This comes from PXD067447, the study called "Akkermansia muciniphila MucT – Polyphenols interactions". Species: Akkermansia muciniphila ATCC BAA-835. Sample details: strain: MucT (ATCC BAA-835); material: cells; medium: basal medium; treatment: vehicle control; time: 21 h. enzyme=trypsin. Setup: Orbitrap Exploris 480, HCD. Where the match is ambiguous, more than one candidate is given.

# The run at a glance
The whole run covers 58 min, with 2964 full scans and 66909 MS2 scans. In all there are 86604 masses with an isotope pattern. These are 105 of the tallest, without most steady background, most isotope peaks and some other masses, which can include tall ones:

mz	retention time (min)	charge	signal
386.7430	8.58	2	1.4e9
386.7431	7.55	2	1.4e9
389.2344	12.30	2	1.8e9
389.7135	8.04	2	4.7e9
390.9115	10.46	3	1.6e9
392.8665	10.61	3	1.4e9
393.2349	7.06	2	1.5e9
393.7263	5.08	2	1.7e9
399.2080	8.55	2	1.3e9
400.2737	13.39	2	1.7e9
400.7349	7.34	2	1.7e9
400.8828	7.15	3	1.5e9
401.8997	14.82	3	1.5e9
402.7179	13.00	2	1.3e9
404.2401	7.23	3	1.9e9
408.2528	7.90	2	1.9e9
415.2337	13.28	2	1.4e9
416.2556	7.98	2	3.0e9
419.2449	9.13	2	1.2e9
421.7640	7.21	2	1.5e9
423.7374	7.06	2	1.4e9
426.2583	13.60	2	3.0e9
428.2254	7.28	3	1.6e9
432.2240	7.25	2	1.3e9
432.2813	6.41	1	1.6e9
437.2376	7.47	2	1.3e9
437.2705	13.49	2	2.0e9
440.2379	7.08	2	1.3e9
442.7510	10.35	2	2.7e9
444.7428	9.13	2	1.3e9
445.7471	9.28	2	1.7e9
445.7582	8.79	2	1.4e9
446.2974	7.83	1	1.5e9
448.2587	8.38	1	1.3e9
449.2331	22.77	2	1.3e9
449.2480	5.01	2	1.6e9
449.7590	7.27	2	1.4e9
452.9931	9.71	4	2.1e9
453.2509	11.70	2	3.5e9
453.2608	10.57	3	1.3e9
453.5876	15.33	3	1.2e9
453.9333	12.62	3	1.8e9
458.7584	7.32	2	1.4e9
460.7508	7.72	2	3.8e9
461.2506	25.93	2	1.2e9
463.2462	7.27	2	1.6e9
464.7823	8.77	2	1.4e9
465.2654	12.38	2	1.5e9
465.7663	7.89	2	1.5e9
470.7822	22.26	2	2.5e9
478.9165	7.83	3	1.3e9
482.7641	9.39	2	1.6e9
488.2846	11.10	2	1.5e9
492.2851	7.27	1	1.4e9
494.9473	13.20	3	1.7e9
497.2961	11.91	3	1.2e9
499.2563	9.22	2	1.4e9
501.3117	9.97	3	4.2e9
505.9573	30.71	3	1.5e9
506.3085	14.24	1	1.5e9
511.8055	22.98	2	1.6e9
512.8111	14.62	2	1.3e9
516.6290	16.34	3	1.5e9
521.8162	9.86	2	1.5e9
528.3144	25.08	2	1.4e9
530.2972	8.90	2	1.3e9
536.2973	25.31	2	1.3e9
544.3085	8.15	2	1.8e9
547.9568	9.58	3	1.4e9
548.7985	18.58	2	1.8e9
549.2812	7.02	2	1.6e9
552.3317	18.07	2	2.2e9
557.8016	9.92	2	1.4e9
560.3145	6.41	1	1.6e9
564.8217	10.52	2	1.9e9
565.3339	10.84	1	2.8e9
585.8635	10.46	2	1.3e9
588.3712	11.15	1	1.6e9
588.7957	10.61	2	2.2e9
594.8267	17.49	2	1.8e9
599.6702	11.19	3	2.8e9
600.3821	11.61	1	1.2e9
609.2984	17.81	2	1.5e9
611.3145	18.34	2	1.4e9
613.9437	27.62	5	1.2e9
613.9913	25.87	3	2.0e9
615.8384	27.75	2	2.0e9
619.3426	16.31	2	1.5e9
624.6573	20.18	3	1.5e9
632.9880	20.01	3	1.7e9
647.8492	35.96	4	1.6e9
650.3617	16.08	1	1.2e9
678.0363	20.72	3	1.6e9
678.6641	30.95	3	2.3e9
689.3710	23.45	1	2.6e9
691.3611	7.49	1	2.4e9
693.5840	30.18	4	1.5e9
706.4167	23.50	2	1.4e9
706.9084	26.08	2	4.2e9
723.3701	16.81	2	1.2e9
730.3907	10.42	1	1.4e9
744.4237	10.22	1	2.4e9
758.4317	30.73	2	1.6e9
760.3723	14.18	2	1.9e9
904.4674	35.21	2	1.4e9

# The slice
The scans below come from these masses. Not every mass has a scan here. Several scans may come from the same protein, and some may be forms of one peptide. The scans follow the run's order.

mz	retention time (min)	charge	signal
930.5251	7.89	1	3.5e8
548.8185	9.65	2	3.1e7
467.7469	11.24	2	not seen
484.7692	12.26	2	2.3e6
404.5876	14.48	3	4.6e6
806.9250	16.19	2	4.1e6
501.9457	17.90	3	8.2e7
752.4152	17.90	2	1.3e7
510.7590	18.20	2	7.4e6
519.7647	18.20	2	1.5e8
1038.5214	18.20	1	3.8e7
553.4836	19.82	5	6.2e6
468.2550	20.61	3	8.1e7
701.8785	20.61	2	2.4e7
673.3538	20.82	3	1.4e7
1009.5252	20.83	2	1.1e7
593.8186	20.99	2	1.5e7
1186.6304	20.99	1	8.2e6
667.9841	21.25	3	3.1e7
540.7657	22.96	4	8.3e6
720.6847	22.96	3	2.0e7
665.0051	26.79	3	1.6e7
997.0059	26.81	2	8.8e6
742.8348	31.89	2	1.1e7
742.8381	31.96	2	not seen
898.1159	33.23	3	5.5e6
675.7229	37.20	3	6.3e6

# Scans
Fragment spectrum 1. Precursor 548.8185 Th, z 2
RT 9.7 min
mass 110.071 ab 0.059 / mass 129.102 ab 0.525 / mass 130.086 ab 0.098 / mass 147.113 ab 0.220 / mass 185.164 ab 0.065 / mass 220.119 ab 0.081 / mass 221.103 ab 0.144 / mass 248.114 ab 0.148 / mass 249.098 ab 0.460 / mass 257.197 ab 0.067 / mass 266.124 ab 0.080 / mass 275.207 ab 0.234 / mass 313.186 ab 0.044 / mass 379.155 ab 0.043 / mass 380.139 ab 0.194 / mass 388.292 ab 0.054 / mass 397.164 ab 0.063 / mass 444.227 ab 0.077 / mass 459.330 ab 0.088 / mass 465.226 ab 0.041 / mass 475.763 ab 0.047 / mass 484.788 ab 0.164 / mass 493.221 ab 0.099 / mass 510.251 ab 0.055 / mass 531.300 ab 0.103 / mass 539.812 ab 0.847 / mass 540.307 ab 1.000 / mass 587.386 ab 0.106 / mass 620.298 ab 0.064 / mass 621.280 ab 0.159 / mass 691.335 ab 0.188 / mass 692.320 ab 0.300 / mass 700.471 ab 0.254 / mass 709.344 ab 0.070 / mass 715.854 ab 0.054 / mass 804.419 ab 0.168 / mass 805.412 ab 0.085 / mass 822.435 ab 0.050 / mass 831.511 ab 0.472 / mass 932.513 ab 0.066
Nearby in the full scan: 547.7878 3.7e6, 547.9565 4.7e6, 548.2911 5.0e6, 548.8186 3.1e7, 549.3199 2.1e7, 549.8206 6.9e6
Candidate peptides:
#1 QHMLQAIKK (confident)
Protein: TPR repeat-containing protein (Amuc_1776, B2UMN8)
Labelled peaks: 147.113 (y1); 275.207 (y2); 388.292 (y3); 459.330 (y4); 587.386 (y5); 700.471 (y6); 831.511 (y7); 484.788 (y8^2); 266.124 (b2); 397.164 (b3); 510.251 (b4); 709.344 (b6); 822.435 (b7); 475.763 (b8^2); 129.102 (y1-H2O); 130.086 (y1-NH3); 257.197 (y2-H2O); 248.114 (b2-H2O); 249.098 (b2-NH3); 379.155 (b3-H2O); 380.139 (b3-NH3); 493.221 (b4-NH3); 620.298 (b5-H2O); 621.280 (b5-NH3); 691.335 (b6-H2O); 692.320 (b6-NH3); 804.419 (b7-H2O); 932.513 (b8-H2O); 539.812 (prec-H2O^2); 540.307 (prec-NH3^2); 313.186 (int. LQA); 444.227 (int. MLQA); 110.071 (imm H)

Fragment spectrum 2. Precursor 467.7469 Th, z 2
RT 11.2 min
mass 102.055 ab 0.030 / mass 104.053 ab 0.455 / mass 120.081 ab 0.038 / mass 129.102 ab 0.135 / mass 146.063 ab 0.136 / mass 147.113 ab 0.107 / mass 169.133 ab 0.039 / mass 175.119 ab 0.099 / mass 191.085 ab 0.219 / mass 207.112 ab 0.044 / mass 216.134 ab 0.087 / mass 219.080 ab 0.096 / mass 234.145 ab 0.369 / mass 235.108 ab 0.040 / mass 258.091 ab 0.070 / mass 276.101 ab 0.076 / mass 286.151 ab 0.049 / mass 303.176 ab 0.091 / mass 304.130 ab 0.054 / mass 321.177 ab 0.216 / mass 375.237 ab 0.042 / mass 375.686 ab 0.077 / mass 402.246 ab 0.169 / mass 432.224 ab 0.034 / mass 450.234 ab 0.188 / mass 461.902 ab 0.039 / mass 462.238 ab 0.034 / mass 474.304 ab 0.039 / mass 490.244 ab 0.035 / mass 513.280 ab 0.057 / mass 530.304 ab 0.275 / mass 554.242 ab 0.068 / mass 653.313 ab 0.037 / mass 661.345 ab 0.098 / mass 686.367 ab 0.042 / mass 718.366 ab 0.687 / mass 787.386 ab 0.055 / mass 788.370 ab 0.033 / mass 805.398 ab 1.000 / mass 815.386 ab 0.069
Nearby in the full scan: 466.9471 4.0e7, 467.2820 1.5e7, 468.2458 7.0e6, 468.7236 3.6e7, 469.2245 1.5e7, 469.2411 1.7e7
Candidate peptides: none found
Part of the spectrum fits: MSGMQVQR [z=2] - 175.119 (y1); 219.080 (b2); 276.101 (b3); 303.176 (y2); 402.246 (y3); 530.304 (y4); 661.345 (y5); 718.366 (y6); 805.398 (y7)

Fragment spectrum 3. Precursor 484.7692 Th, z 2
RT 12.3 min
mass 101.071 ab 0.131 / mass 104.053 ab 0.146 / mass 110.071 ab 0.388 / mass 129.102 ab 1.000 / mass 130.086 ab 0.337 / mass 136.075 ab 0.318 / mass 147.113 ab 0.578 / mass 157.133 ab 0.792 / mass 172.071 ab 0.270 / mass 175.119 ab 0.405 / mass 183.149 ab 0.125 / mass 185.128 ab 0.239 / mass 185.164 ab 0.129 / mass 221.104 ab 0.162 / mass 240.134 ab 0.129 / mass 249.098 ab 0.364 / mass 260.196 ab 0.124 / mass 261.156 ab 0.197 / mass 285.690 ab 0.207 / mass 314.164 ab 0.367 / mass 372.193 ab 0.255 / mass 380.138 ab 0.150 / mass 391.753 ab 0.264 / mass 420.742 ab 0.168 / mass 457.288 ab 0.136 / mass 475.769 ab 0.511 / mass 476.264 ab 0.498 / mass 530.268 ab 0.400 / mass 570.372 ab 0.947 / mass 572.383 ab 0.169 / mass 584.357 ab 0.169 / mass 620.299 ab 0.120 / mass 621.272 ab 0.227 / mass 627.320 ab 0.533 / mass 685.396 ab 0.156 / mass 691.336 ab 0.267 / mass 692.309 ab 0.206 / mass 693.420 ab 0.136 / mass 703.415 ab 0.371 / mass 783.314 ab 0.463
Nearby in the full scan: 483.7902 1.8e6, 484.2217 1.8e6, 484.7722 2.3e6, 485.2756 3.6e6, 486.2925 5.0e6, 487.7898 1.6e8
Compared with scan 1, the neutral mass is about 128.10 Da lighter. The peaks in common include that scan's y1. Shifted by that mass, divided by the ion's charge: that scan's y3 to 260.196 (y2 here), y6 to 572.383 (y5 here), y7 to 703.415 (y6 here), y8^2 to 420.742 (y7^2 here).
Candidate peptides:
#1 QHMLQAIK (confident)
Protein: TPR repeat-containing protein (Amuc_1776, B2UMN8)
Labelled peaks: 147.113 (y1); 260.196 (y2); 572.383 (y5); 703.415 (y6); 420.742 (y7^2); 129.102 (y1-H2O); 130.086 (y1-NH3); 249.098 (b2-NH3); 380.138 (b3-NH3); 620.299 (b5-H2O); 621.272 (b5-NH3); 691.336 (b6-H2O); 692.309 (b6-NH3); 101.071 (a1); 475.769 (prec-H2O^2); 476.264 (prec-NH3^2); 104.053 (imm M); 110.071 (imm H)

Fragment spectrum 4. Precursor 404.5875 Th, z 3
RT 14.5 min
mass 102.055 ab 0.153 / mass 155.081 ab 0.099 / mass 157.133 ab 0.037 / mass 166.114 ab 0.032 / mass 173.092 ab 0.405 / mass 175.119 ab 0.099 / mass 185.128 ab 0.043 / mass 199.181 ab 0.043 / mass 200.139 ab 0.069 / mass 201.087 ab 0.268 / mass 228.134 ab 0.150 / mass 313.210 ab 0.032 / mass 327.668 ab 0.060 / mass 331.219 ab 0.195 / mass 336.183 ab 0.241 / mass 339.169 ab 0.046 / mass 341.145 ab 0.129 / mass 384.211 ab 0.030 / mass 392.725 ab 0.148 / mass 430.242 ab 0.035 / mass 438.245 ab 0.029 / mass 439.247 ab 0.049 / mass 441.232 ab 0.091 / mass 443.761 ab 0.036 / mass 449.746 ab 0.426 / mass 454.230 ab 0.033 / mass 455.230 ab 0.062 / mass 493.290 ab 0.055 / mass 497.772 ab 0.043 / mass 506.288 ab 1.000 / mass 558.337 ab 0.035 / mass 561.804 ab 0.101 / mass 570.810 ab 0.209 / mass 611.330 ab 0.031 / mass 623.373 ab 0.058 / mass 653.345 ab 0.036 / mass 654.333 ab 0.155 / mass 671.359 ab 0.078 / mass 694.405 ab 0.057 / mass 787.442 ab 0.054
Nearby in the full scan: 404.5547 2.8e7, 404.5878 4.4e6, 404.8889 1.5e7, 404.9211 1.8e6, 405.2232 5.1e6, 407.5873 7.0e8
Candidate peptides:
#1 LLVVTQKTPGR (fairly confident)
Protein: TPR repeat-containing protein (Amuc_1776, B2UMN8)
Labelled peaks: 175.119 (y1); 430.242 (y4); 558.337 (y5); 787.442 (y7); 443.761 (y8^2); 493.290 (y9^2); 199.181 (a2)

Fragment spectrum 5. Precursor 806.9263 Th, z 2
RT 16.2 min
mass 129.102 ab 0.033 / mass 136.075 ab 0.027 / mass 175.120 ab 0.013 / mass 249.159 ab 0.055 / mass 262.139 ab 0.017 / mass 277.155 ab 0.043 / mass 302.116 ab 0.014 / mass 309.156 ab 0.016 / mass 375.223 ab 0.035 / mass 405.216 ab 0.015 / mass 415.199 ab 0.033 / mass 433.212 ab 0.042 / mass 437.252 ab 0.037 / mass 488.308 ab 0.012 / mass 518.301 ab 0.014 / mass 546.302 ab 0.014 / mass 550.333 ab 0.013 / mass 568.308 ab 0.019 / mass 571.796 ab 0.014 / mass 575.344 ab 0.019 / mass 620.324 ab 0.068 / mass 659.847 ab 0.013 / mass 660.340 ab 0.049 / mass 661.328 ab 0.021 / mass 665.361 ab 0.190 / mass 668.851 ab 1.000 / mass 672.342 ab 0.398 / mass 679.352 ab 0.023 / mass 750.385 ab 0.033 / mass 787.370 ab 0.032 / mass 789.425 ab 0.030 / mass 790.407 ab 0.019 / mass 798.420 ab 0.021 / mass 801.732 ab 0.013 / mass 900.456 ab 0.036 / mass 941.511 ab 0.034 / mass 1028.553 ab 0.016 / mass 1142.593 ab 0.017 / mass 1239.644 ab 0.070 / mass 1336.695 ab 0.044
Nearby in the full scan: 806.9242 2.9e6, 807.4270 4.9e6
Candidate peptides:
#1 LYPPNKLDPGQNTR (confident)
Protein: TPR repeat-containing protein (Amuc_1776, B2UMN8)
Labelled peaks: 175.120 (y1); 672.342 (y6); 787.370 (y7); 900.456 (y8); 1028.553 (y9); 1142.593 (y10); 571.796 (y10^2); 1239.644 (y11); 620.324 (y11^2); 1336.695 (y12); 668.851 (y12^2); 750.385 (y13^2); 277.155 (b2); 941.511 (b8); 659.847 (y12-H2O^2); 660.340 (b12-H2O^2); 249.159 (a2); 798.420 (prec-NH3^2); 309.156 (int. PPN); 437.252 (int. PPNK); 550.333 (int. PPNKL); 568.308 (int. PNKLD); 665.361 (int. PPNKLD); 136.075 (imm Y)

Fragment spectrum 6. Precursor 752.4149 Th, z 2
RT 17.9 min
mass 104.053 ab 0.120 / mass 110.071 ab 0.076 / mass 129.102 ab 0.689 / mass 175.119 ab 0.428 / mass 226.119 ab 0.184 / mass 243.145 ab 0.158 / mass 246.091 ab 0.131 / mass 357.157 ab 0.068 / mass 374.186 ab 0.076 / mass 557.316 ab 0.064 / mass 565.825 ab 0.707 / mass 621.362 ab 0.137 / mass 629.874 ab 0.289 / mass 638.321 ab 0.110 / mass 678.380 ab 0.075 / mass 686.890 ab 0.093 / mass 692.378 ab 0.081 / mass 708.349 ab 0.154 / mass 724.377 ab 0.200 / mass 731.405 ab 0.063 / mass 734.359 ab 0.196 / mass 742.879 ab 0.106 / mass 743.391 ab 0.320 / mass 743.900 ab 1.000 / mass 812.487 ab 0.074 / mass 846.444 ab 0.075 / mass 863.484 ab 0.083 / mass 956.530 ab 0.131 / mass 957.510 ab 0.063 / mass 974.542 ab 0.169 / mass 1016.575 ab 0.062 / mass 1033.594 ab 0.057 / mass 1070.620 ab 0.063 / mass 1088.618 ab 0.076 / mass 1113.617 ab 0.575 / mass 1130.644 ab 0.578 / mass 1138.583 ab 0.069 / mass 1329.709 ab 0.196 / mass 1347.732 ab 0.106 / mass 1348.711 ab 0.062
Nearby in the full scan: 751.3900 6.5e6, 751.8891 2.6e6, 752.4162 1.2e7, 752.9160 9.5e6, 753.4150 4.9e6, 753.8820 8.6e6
Candidate peptides:
#1 MNKPGLAALNYRR (confident)
Protein: TPR repeat-containing protein (Amuc_1776, B2UMN8)
Labelled peaks: 175.119 (y1); 863.484 (y7); 1033.594 (y9); 1130.644 (y10); 565.825 (y10^2); 629.874 (y11^2); 686.890 (y12^2); 246.091 (b2); 374.186 (b3); 1329.709 (b12); 1113.617 (y10-NH3); 557.316 (y10-NH3^2); 621.362 (y11-NH3^2); 678.380 (y12-NH3^2); 357.157 (b3-NH3); 743.900 (prec-NH3^2); 243.145 (int. NK); 104.053 (imm M)

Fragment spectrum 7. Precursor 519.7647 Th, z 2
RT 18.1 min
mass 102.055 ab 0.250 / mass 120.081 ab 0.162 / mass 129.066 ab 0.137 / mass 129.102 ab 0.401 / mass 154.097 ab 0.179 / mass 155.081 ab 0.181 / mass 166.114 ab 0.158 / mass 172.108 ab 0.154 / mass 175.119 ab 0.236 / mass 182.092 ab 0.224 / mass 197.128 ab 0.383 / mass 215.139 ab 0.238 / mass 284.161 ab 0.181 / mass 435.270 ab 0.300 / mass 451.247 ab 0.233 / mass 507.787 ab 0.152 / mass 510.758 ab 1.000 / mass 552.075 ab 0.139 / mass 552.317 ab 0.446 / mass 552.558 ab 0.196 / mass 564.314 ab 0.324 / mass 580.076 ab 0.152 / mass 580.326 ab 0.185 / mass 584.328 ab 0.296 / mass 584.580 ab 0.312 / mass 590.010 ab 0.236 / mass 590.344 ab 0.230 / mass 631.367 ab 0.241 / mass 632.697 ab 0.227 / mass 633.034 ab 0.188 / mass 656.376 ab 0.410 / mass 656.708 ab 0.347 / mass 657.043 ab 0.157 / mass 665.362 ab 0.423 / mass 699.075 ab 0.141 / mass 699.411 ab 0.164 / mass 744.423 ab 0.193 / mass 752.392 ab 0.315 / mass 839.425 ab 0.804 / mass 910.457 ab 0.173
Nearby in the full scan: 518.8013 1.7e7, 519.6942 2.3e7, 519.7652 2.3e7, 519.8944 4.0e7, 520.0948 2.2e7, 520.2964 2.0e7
Candidate peptides:
#1 QASSTEFLR (confident)
Protein: TPR repeat-containing protein (Amuc_1776, B2UMN8)
Labelled peaks: 175.119 (y1); 435.270 (y3); 564.314 (y4); 665.362 (y5); 752.392 (y6); 839.425 (y7); 910.457 (y8); 182.092 (b2-H2O); 172.108 (a2); 510.758 (prec-H2O^2); 102.055 (imm E); 120.081 (imm F)

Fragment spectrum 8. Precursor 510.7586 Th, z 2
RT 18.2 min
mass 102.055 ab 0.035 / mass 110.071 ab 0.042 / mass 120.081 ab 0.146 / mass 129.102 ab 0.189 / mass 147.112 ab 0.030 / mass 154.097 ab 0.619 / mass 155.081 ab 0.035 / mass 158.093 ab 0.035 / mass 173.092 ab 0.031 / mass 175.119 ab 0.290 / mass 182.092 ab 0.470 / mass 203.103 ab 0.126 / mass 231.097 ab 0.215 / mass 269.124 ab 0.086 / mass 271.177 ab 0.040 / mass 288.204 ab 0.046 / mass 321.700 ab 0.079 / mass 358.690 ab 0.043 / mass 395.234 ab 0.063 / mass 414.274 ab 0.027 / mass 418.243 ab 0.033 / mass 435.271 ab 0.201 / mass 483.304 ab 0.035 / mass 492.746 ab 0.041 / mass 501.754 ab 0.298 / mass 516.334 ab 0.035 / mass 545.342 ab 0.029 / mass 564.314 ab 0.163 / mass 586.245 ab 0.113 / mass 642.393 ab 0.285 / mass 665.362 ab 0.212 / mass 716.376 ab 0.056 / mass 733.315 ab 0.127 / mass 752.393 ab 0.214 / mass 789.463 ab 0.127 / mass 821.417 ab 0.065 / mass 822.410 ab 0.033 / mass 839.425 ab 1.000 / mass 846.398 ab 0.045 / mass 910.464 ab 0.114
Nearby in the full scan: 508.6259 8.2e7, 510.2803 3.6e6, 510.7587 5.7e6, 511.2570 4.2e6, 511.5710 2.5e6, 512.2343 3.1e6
Candidate peptides: unknown

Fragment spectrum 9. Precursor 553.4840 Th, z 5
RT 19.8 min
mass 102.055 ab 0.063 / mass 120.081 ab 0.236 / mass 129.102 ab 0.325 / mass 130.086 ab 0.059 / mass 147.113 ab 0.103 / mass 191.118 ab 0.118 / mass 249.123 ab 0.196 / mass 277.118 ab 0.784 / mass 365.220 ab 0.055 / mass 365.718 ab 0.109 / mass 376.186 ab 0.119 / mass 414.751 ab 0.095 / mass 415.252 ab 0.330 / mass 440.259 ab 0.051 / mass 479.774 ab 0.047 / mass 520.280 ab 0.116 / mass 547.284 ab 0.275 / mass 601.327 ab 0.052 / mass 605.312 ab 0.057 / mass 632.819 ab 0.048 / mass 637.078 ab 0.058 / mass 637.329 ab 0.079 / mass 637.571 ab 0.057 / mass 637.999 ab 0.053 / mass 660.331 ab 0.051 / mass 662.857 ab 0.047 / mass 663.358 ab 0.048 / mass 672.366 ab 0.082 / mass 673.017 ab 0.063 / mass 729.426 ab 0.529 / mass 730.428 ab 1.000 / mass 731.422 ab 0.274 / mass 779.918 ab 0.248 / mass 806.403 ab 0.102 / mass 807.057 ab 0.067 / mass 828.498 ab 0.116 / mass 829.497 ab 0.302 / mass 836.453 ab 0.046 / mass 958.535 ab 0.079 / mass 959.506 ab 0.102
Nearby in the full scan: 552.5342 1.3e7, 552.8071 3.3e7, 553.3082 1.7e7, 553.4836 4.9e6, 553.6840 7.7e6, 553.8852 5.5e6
Candidate peptides:
#1 AFKPSESSEELPHAERQHMLQAIK (fairly confident)
Protein: TPR repeat-containing protein (Amuc_1776, B2UMN8)
Labelled peaks: 147.113 (y1); 662.857 (y11^2); 779.918 (y13^2); 520.280 (y13^3); 836.453 (y14^2); 673.017 (y17^3); 806.403 (y21^3); 660.331 (b6); 129.102 (y1-H2O); 130.086 (y1-NH3); 191.118 (a2); 102.055 (imm E); 120.081 (imm F); 663.358 (y11^2 isotope)

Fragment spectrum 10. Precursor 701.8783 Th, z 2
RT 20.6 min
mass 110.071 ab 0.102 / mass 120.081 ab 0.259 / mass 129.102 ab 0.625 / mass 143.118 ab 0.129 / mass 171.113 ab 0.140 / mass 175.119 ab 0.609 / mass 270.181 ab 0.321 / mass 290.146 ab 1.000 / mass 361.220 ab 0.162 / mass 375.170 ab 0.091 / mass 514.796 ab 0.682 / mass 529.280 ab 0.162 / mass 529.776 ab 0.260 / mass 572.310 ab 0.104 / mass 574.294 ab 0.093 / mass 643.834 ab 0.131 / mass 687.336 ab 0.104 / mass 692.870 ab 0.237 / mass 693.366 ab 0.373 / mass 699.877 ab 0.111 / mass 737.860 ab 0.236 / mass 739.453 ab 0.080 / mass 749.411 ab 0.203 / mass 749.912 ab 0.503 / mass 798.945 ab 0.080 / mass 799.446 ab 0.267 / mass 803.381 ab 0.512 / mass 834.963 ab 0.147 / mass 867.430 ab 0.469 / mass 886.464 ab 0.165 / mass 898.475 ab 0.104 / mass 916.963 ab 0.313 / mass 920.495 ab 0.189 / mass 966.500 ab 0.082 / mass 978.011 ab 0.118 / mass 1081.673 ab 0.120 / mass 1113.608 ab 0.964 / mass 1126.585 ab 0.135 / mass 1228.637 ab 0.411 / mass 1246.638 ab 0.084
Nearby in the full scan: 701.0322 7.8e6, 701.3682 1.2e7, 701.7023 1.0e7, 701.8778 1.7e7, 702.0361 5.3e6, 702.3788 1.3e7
Candidate peptides:
#1 MKDILQLRDDR (fairly confident)
Protein: TPR repeat-containing protein (Amuc_1776, B2UMN8)
Labelled peaks: 175.119 (y1); 290.146 (y2); 514.796 (y8^2); 572.310 (y9^2); 375.170 (b3); 1113.608 (b9); 1228.637 (b10); 898.475 (y7-NH3); 1126.585 (y9-NH3); 692.870 (prec-H2O^2); 693.366 (prec-NH3^2)

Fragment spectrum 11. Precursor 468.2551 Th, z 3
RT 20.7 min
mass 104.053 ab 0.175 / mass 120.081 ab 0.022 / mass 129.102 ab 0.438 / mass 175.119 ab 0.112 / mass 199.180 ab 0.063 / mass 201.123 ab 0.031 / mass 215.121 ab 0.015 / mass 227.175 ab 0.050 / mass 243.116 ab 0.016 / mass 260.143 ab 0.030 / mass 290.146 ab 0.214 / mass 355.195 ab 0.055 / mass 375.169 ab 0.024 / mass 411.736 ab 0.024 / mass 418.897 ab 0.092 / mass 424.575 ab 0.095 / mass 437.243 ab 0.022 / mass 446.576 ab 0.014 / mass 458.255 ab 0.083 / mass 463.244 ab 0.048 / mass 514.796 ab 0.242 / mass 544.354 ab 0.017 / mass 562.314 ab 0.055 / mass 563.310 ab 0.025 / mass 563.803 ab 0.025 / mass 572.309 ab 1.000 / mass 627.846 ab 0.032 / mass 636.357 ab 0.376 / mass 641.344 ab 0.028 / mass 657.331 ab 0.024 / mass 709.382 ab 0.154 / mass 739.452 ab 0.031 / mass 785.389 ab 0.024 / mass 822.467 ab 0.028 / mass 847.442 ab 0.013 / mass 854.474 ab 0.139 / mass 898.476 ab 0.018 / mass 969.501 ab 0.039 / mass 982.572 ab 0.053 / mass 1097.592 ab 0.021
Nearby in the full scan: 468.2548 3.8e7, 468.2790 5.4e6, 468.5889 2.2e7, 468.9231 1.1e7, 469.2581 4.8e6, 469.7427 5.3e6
Same neutral mass as scan 10, at another charge and at about the same time. Shared peaks include scan 10's b3, y1, y2, y8^2 and y9^2.
Candidate peptides:
#1 MKDILQLRDDR (confident)
Protein: TPR repeat-containing protein (Amuc_1776, B2UMN8)
Labelled peaks: 175.119 (y1); 290.146 (y2); 458.255 (y7^2); 514.796 (y8^2); 572.309 (y9^2); 636.357 (y10^2); 424.575 (y10^3); 260.143 (b2); 375.169 (b3); 657.331 (y5-NH3); 785.389 (y6-NH3); 898.476 (y7-NH3); 563.310 (y9-H2O^2); 627.846 (y10-NH3^2); 243.116 (b2-NH3); 104.053 (imm M)
Likely also present: ILFVGCKR [z=2] - 227.175 (b2); 463.244 (y4); 562.314 (y5); 709.382 (y6); 822.467 (y7)

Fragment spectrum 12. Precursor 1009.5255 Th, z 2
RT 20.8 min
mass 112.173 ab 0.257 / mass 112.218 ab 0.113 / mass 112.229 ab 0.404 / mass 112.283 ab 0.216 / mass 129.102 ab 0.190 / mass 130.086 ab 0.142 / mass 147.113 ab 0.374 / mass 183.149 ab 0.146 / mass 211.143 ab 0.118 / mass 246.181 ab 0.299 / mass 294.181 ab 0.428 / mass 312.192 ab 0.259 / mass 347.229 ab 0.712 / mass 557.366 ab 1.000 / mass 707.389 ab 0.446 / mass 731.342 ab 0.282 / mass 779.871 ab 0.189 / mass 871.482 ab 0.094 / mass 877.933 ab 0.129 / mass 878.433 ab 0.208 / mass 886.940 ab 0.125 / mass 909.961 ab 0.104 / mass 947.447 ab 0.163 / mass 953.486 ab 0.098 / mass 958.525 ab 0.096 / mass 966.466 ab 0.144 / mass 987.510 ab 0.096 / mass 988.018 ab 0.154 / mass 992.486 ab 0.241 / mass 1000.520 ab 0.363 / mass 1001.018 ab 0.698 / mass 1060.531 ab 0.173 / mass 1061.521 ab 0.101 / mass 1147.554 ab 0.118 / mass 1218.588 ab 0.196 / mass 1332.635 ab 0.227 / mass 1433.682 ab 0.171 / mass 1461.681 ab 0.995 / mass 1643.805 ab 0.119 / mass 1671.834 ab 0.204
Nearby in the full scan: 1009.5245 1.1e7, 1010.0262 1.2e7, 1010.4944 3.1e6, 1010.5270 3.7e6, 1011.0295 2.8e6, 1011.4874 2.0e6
Candidate peptides:
#1 ISSTTDARDLSANEPITVK (confident)
Protein: TPR repeat-containing protein (Amuc_1776, B2UMN8)
Labelled peaks: 147.113 (y1); 246.181 (y2); 347.229 (y3); 557.366 (y5); 871.482 (y8); 958.525 (y9); 707.389 (y13^2); 947.447 (b9); 1060.531 (b10); 1147.554 (b11); 1218.588 (b12); 1332.635 (b13); 1461.681 (b14); 731.342 (b14^2); 779.871 (b15^2); 1671.834 (b16); 886.940 (b17^2); 129.102 (y1-H2O); 130.086 (y1-NH3); 877.933 (b17-H2O^2); 878.433 (b17-NH3^2); 1433.682 (a14); 1000.520 (prec-H2O^2); 1001.018 (prec-NH3^2); 183.149 (int. PI-CO); 211.143 (int. PI); 294.181 (int. PIT-H2O); 312.192 (int. PIT)

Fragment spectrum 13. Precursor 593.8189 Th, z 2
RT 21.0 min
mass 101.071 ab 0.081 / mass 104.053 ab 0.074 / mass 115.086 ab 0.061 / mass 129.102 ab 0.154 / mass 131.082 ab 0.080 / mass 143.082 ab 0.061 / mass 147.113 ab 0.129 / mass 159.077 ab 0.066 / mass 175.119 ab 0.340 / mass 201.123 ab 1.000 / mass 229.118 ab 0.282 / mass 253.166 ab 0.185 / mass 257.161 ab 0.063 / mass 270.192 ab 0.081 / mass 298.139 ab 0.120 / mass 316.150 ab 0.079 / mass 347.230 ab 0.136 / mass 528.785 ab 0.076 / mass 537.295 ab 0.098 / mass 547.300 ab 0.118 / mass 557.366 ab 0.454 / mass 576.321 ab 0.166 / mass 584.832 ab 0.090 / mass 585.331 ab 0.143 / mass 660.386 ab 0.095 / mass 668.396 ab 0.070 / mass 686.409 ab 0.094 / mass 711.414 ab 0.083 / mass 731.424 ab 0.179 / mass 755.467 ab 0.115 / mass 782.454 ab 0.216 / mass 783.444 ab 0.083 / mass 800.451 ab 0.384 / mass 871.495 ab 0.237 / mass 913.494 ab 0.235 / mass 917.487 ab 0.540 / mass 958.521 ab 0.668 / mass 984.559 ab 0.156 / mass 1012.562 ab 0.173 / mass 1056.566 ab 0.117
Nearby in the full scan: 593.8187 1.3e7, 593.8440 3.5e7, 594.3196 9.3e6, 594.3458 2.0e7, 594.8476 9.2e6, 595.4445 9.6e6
Against scan 12, this peptide measures about 831.41 Da lighter. The peaks in common include scan 12's y1, y3, y5, y8 and y9. Moved by the same mass: scan 12's b10 to 229.118 (b2 here), b11 to 316.150 (b3 here).
Candidate peptides:
#1 DLSANEPITVK (confident)
Protein: TPR repeat-containing protein (Amuc_1776, B2UMN8)
Labelled peaks: 147.113 (y1); 347.230 (y3); 557.366 (y5); 686.409 (y6); 800.451 (y7); 871.495 (y8); 958.521 (y9); 229.118 (b2); 316.150 (b3); 129.102 (y1-H2O); 668.396 (y6-H2O); 298.139 (b3-H2O); 201.123 (a2); 131.082 (int. SA-CO); 159.077 (int. SA)
Likely also present: IRGEAIAAMVR [z=2] - 175.119 (y1); 270.192 (b2); 547.300 (y5); 660.386 (y6); 711.414 (b7); 731.424 (y7); 782.454 (b8); 913.494 (b9); 917.487 (y9); 1012.562 (b10)

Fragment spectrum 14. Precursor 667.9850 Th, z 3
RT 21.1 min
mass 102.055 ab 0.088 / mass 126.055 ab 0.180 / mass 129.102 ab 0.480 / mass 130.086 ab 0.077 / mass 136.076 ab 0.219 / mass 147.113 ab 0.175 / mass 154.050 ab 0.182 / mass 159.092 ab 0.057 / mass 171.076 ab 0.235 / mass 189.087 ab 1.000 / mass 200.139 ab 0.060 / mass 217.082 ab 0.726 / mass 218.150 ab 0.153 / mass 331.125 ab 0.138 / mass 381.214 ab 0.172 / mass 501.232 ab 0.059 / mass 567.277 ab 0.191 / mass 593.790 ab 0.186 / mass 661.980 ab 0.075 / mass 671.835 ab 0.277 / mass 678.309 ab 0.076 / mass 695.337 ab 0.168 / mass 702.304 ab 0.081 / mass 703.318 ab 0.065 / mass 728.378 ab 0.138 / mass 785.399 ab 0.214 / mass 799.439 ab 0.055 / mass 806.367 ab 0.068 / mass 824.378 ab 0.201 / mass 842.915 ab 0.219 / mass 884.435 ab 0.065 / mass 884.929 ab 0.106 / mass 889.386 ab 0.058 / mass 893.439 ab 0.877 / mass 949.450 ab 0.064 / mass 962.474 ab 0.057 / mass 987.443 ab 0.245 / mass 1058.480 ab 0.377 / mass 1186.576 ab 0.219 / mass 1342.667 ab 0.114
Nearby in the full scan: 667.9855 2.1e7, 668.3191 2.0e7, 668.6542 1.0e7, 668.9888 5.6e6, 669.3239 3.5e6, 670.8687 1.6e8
Candidate peptides:
#1 SETDNLGVKAYEQGEYAK (confident)
Protein: TPR repeat-containing protein (Amuc_1776, B2UMN8)
Labelled peaks: 147.113 (y1); 218.150 (y2); 381.214 (y3); 567.277 (y5); 695.337 (y6); 824.378 (y7); 987.443 (y8); 1058.480 (y9); 1186.576 (y10); 593.790 (y10^2); 1342.667 (y12); 671.835 (y12^2); 728.378 (y13^2); 785.399 (y14^2); 842.915 (y15^2); 893.439 (y16^2); 217.082 (b2); 129.102 (y1-H2O); 130.086 (y1-NH3); 200.139 (y2-H2O); 678.309 (y6-NH3); 806.367 (y7-H2O); 884.435 (y16-H2O^2); 884.929 (y16-NH3^2); 949.450 (y17-NH3^2); 189.087 (a2); 661.980 (prec-H2O^3); 331.125 (int. TDN); 102.055 (imm E); 136.076 (imm Y)

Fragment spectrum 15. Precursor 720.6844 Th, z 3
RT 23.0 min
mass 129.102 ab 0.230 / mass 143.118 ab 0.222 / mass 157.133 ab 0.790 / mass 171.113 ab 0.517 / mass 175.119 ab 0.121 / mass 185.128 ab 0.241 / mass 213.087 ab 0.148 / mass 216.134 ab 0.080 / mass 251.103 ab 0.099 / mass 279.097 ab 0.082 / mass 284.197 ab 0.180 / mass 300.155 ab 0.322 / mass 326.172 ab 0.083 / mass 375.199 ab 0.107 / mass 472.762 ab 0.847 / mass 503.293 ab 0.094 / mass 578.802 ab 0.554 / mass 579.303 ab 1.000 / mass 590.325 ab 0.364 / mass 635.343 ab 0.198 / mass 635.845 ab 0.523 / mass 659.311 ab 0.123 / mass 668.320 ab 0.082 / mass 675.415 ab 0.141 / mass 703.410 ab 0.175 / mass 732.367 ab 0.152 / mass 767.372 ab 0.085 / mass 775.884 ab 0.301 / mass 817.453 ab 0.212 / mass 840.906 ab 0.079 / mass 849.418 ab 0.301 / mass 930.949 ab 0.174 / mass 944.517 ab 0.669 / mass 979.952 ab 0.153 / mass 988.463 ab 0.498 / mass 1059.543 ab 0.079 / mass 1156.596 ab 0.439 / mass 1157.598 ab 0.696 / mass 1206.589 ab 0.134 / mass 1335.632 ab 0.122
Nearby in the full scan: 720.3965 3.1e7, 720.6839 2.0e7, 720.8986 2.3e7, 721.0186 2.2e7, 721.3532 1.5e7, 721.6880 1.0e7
Candidate peptides:
#1 AIDYFSKESGNMNLSKAER (confident)
Protein: TPR repeat-containing protein (Amuc_1776, B2UMN8)
Labelled peaks: 175.119 (y1); 375.199 (y3); 503.293 (y4); 590.325 (y5); 703.410 (y6); 817.453 (y7); 1206.589 (y11); 1335.632 (y12); 668.320 (y12^2); 732.367 (y13^2); 775.884 (y14^2); 849.418 (y15^2); 930.949 (y16^2); 988.463 (y17^2); 185.128 (b2); 300.155 (b3); 659.311 (y12-H2O^2); 767.372 (y14-NH3^2); 840.906 (y15-NH3^2); 979.952 (y17-NH3^2); 157.133 (a2); 216.134 (int. SK); 251.103 (int. DY-CO); 279.097 (int. DY)
Likely also present: AVLPDPGDLGKTTR [z=2] - 171.113 (b2); 284.197 (b3); 675.415 (y6); 944.517 (y9); 1059.543 (y10); 1156.596 (y11)

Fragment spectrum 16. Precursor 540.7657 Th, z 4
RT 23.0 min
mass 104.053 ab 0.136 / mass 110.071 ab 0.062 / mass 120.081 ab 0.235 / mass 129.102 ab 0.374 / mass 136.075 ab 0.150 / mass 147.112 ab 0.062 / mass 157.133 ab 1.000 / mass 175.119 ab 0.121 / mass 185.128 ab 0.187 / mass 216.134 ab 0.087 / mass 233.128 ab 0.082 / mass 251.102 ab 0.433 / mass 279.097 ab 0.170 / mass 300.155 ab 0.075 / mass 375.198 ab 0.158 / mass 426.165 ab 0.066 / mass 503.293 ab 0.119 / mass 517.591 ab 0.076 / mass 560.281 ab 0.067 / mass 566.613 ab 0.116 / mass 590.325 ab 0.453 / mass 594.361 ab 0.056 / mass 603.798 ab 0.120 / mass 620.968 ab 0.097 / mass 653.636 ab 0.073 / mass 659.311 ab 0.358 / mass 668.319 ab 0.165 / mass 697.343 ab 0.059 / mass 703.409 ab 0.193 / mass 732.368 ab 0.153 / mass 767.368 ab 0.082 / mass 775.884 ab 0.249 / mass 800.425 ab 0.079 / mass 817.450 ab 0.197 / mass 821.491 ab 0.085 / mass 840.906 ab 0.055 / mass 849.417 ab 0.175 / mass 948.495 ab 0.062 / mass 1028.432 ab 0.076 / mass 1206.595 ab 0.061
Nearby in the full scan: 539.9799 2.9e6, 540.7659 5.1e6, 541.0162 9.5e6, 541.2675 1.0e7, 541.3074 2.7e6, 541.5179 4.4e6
The same neutral mass as scan 15, at another charge and at about the same time. Shared peaks include scan 15's y5, y6, y7, y11, y12^2, y13^2, y14^2 and y15^2.
Candidate peptides:
#1 AIDYFSKESGNMNLSKAER (confident)
Protein: TPR repeat-containing protein (Amuc_1776, B2UMN8)
Labelled peaks: 175.119 (y1); 375.198 (y3); 503.293 (y4); 590.325 (y5); 703.409 (y6); 817.450 (y7); 948.495 (y8); 560.281 (y10^2); 1206.595 (y11); 603.798 (y11^2); 668.319 (y12^2); 732.368 (y13^2); 775.884 (y14^2); 517.591 (y14^3); 849.417 (y15^2); 566.613 (y15^3); 620.968 (y16^3); 659.311 (y17^3); 185.128 (b2); 300.155 (b3); 800.425 (y7-NH3); 767.368 (y14-NH3^2); 840.906 (y15-NH3^2); 157.133 (a2); 216.134 (int. SK); 251.102 (int. DY-CO); 279.097 (int. DY); 426.165 (int. DYF); 104.053 (imm M); 120.081 (imm F); 136.075 (imm Y)

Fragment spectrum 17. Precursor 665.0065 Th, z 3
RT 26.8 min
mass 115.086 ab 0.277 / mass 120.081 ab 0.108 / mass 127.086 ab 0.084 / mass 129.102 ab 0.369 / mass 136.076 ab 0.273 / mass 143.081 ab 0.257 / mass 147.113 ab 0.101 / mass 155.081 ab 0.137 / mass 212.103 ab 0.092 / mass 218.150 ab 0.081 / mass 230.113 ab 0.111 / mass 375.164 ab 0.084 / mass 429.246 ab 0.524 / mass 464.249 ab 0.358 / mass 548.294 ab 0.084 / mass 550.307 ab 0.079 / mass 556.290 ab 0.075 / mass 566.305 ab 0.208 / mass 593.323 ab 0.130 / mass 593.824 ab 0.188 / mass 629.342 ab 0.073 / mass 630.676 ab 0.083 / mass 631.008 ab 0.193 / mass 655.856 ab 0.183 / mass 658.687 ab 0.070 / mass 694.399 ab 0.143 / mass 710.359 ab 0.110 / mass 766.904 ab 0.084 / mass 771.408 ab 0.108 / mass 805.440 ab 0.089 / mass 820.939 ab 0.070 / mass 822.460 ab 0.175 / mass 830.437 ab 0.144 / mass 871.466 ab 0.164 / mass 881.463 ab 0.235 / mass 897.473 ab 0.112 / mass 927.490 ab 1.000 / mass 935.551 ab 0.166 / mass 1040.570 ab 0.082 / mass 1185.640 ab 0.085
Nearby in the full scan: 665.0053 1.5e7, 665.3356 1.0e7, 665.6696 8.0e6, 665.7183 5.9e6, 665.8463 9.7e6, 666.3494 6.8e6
Candidate peptides:
#1 AAGNFIESYIPPSKQNEK (fairly confident)
Protein: TPR repeat-containing protein (Amuc_1776, B2UMN8)
Labelled peaks: 147.113 (y1); 830.437 (y7); 927.490 (y8); 464.249 (y8^2); 1040.570 (y9); 710.359 (y12^2); 766.904 (y13^2); 143.081 (b2); 129.102 (y1-H2O); 593.323 (y10-H2O^2); 556.290 (b6-H2O); 115.086 (a2); 120.081 (imm F); 136.076 (imm Y); 593.824 (y10-H2O^2 isotope)

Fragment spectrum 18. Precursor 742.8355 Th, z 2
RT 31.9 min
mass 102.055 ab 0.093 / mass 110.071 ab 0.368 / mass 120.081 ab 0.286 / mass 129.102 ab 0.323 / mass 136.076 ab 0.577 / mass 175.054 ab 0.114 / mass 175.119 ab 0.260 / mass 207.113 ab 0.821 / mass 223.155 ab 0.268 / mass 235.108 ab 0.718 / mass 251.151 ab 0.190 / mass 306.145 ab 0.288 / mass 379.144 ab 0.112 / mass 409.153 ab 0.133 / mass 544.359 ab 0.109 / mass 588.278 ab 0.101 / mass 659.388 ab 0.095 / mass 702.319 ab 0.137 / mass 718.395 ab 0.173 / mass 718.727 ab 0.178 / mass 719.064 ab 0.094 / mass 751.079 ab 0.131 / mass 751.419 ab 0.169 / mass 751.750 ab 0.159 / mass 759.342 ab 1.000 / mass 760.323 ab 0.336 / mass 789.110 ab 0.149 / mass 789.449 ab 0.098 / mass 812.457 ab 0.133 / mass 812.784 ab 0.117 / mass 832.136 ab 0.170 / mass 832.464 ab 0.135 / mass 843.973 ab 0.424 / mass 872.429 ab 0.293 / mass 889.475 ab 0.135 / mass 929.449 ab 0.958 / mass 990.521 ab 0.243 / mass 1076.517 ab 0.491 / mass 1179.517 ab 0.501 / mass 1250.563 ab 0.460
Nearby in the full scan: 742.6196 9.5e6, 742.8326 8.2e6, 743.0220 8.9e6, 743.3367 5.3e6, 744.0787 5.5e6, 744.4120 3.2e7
Candidate peptides:
#1 AYACFGIGNSYYR (confident)
Protein: TPR repeat-containing protein (Amuc_1776, B2UMN8)
Labelled peaks: 175.119 (y1); 588.278 (y4); 702.319 (y5); 759.342 (y6); 872.429 (y7); 929.449 (y8); 1076.517 (y9); 1179.517 (y10); 1250.563 (y11); 235.108 (b2); 306.145 (b3); 409.153 (b4); 207.113 (a2); 175.054 (int. AC); 379.144 (int. ACFG); 120.081 (imm F); 136.076 (imm Y)
Likely also present: HILYTHRIEKLPLVDEHGVLAGLITETDIQKR [z=5] - 251.151 (b2); 544.359 (y4); 659.388 (y5); 889.475 (y7); 990.521 (y8)

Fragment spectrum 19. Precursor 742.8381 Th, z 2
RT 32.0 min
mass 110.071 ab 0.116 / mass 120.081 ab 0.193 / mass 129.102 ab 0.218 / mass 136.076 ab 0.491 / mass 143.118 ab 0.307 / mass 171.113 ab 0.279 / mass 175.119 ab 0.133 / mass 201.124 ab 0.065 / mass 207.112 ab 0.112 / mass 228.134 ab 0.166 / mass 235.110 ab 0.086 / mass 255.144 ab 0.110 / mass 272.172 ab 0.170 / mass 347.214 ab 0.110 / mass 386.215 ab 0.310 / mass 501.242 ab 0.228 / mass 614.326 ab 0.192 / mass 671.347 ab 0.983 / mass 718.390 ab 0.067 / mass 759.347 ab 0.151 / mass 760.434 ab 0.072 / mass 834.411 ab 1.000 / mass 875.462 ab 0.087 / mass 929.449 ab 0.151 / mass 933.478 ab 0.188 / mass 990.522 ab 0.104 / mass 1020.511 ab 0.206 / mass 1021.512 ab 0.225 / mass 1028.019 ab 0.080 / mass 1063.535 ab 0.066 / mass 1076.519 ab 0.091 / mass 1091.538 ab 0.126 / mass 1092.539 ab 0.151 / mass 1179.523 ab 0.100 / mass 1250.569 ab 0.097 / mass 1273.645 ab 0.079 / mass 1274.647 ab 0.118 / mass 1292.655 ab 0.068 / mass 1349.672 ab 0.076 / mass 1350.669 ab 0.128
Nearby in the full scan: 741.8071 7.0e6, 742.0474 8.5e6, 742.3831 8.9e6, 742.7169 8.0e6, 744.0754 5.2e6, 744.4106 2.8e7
Same precursor as scan 18 and at about the same time. The peaks in common include scan 18's b2, y1, y6, y8, y9, y10 and y11.
Candidate peptides:
#1 AYACFGIGNSYYR (confident)
Protein: TPR repeat-containing protein (Amuc_1776, B2UMN8)
Labelled peaks: 175.119 (y1); 501.242 (y3); 759.347 (y6); 929.449 (y8); 1076.519 (y9); 1179.523 (y10); 1250.569 (y11); 235.110 (b2); 207.112 (a2); 120.081 (imm F); 136.076 (imm Y)
Likely also present: VAGFASDKVTDLSVYGLDNPR [z=3] - 171.113 (b2); 228.134 (b3); 272.172 (y2); 386.215 (y3); 614.326 (y5); 671.347 (y6); 834.411 (y7); 875.462 (b9); 933.478 (y8); 1020.511 (y9); 1091.538 (b11); 1349.672 (y12)

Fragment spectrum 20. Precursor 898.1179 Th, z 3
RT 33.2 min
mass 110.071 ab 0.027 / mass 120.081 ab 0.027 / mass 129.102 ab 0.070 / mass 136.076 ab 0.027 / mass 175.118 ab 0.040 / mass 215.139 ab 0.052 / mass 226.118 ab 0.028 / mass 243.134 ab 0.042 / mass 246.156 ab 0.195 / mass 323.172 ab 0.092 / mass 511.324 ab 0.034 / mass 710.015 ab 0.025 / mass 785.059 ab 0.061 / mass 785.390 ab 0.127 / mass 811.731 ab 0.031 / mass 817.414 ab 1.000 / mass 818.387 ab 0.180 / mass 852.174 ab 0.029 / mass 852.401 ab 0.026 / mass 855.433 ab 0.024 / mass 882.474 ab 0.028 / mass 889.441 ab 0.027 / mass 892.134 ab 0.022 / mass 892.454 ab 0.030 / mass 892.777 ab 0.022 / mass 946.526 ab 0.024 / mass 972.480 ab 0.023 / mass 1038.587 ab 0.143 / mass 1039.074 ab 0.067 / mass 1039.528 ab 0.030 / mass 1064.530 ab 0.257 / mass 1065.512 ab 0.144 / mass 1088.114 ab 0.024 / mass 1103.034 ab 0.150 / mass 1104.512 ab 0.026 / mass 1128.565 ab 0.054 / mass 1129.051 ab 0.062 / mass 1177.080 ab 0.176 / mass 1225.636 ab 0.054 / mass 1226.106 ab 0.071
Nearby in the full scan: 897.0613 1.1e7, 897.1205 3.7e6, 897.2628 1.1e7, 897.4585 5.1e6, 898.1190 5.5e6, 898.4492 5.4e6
Candidate peptides:
#1 ELPPGAPSSFTNAVGNFRISSTTDAR (fairly confident)
Protein: TPR repeat-containing protein (Amuc_1776, B2UMN8)
Labelled peaks: 175.118 (y1); 246.156 (y2); 855.433 (y16^2); 972.480 (y18^2); 1064.530 (y20^2); 1128.565 (y22^2); 1177.080 (y23^2); 785.059 (y23^3); 243.134 (b2); 215.139 (a2); 226.118 (int. PGA); 323.172 (int. PPGA); 120.081 (imm F); 785.390 (y23^3 isotope)

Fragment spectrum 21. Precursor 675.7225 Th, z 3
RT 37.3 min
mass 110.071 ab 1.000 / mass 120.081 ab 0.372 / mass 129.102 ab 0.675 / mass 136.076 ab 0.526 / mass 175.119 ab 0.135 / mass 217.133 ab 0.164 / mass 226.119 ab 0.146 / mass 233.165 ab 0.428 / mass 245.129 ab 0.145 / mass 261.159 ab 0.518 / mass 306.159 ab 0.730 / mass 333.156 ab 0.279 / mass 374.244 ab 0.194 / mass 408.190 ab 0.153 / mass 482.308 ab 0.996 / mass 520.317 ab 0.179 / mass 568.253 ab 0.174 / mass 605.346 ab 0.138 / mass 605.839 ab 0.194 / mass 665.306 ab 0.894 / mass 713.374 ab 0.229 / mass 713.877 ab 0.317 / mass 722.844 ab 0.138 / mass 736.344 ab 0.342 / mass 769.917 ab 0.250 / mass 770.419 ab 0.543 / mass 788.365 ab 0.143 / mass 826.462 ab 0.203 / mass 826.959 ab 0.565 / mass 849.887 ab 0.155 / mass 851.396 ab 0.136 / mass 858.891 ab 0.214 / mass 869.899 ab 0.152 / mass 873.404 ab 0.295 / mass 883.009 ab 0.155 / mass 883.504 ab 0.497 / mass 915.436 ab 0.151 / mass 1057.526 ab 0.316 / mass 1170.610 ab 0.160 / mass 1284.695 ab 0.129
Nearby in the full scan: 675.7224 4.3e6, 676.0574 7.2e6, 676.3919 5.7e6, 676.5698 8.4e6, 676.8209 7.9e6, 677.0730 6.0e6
Candidate peptides:
#1 LFIILTDGSIARQDPLPR (fairly confident)
Protein: TPR repeat-containing protein (Amuc_1776, B2UMN8)
Labelled peaks: 175.119 (y1); 482.308 (y4); 605.346 (y11^2); 713.374 (y13^2); 769.917 (y14^2); 826.462 (y15^2); 883.009 (y16^2); 261.159 (b2); 374.244 (b3); 233.165 (a2); 120.081 (imm F); 713.877 (y13^2 isotope)
Likely also present: EADKPFYLYMSHYAIHAPFDMR [z=4] - 306.159 (y2); 568.253 (y4); 665.306 (y5); 736.344 (y6); 851.396 (b7); 873.404 (y7); 1057.526 (y9)

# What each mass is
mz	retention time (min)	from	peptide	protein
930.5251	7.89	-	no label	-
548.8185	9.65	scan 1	QHMLQAIKK	TPR repeat-containing protein (B2UMN8)
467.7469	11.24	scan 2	no label	-
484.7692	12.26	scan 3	QHMLQAIK	TPR repeat-containing protein (B2UMN8)
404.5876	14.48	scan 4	LLVVTQKTPGR	TPR repeat-containing protein (B2UMN8)
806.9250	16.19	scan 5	LYPPNKLDPGQNTR	TPR repeat-containing protein (B2UMN8)
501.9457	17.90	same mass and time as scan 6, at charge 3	MNKPGLAALNYRR	TPR repeat-containing protein (B2UMN8)
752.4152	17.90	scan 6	MNKPGLAALNYRR	TPR repeat-containing protein (B2UMN8)
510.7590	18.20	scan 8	no label	-
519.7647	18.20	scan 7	QASSTEFLR	TPR repeat-containing protein (B2UMN8)
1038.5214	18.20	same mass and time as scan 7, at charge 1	QASSTEFLR	TPR repeat-containing protein (B2UMN8)
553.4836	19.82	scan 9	AFKPSESSEELPHAERQHMLQAIK	TPR repeat-containing protein (B2UMN8)
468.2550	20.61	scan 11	MKDILQLRDDR	TPR repeat-containing protein (B2UMN8)
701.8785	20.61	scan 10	MKDILQLRDDR	TPR repeat-containing protein (B2UMN8)
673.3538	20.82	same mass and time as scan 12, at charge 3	ISSTTDARDLSANEPITVK	TPR repeat-containing protein (B2UMN8)
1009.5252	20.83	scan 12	ISSTTDARDLSANEPITVK	TPR repeat-containing protein (B2UMN8)
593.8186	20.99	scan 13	DLSANEPITVK	TPR repeat-containing protein (B2UMN8)
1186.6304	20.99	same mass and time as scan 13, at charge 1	DLSANEPITVK	TPR repeat-containing protein (B2UMN8)
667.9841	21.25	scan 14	SETDNLGVKAYEQGEYAK	TPR repeat-containing protein (B2UMN8)
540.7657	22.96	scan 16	AIDYFSKESGNMNLSKAER	TPR repeat-containing protein (B2UMN8)
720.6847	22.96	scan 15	AIDYFSKESGNMNLSKAER	TPR repeat-containing protein (B2UMN8)
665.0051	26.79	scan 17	AAGNFIESYIPPSKQNEK	TPR repeat-containing protein (B2UMN8)
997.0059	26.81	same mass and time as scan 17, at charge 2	AAGNFIESYIPPSKQNEK	TPR repeat-containing protein (B2UMN8)
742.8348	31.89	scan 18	AYACFGIGNSYYR	TPR repeat-containing protein (B2UMN8)
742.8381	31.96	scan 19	AYACFGIGNSYYR	TPR repeat-containing protein (B2UMN8)
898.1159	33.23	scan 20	ELPPGAPSSFTNAVGNFRISSTTDAR	TPR repeat-containing protein (B2UMN8)
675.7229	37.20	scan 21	LFIILTDGSIARQDPLPR	TPR repeat-containing protein (B2UMN8)

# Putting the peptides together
- Scans 1, 3, 4, 5, 6, 7, 9, 10, 11, 12, 13, 14, 15, 16, 17, 18, 19, 20 and 21: 16 peptides of TPR repeat-containing protein (Amuc_1776, B2UMN8). These scans cover residues 40-57, 270-306, 331-344, 490-552, 578-640 and 745-755 of its 804 residues.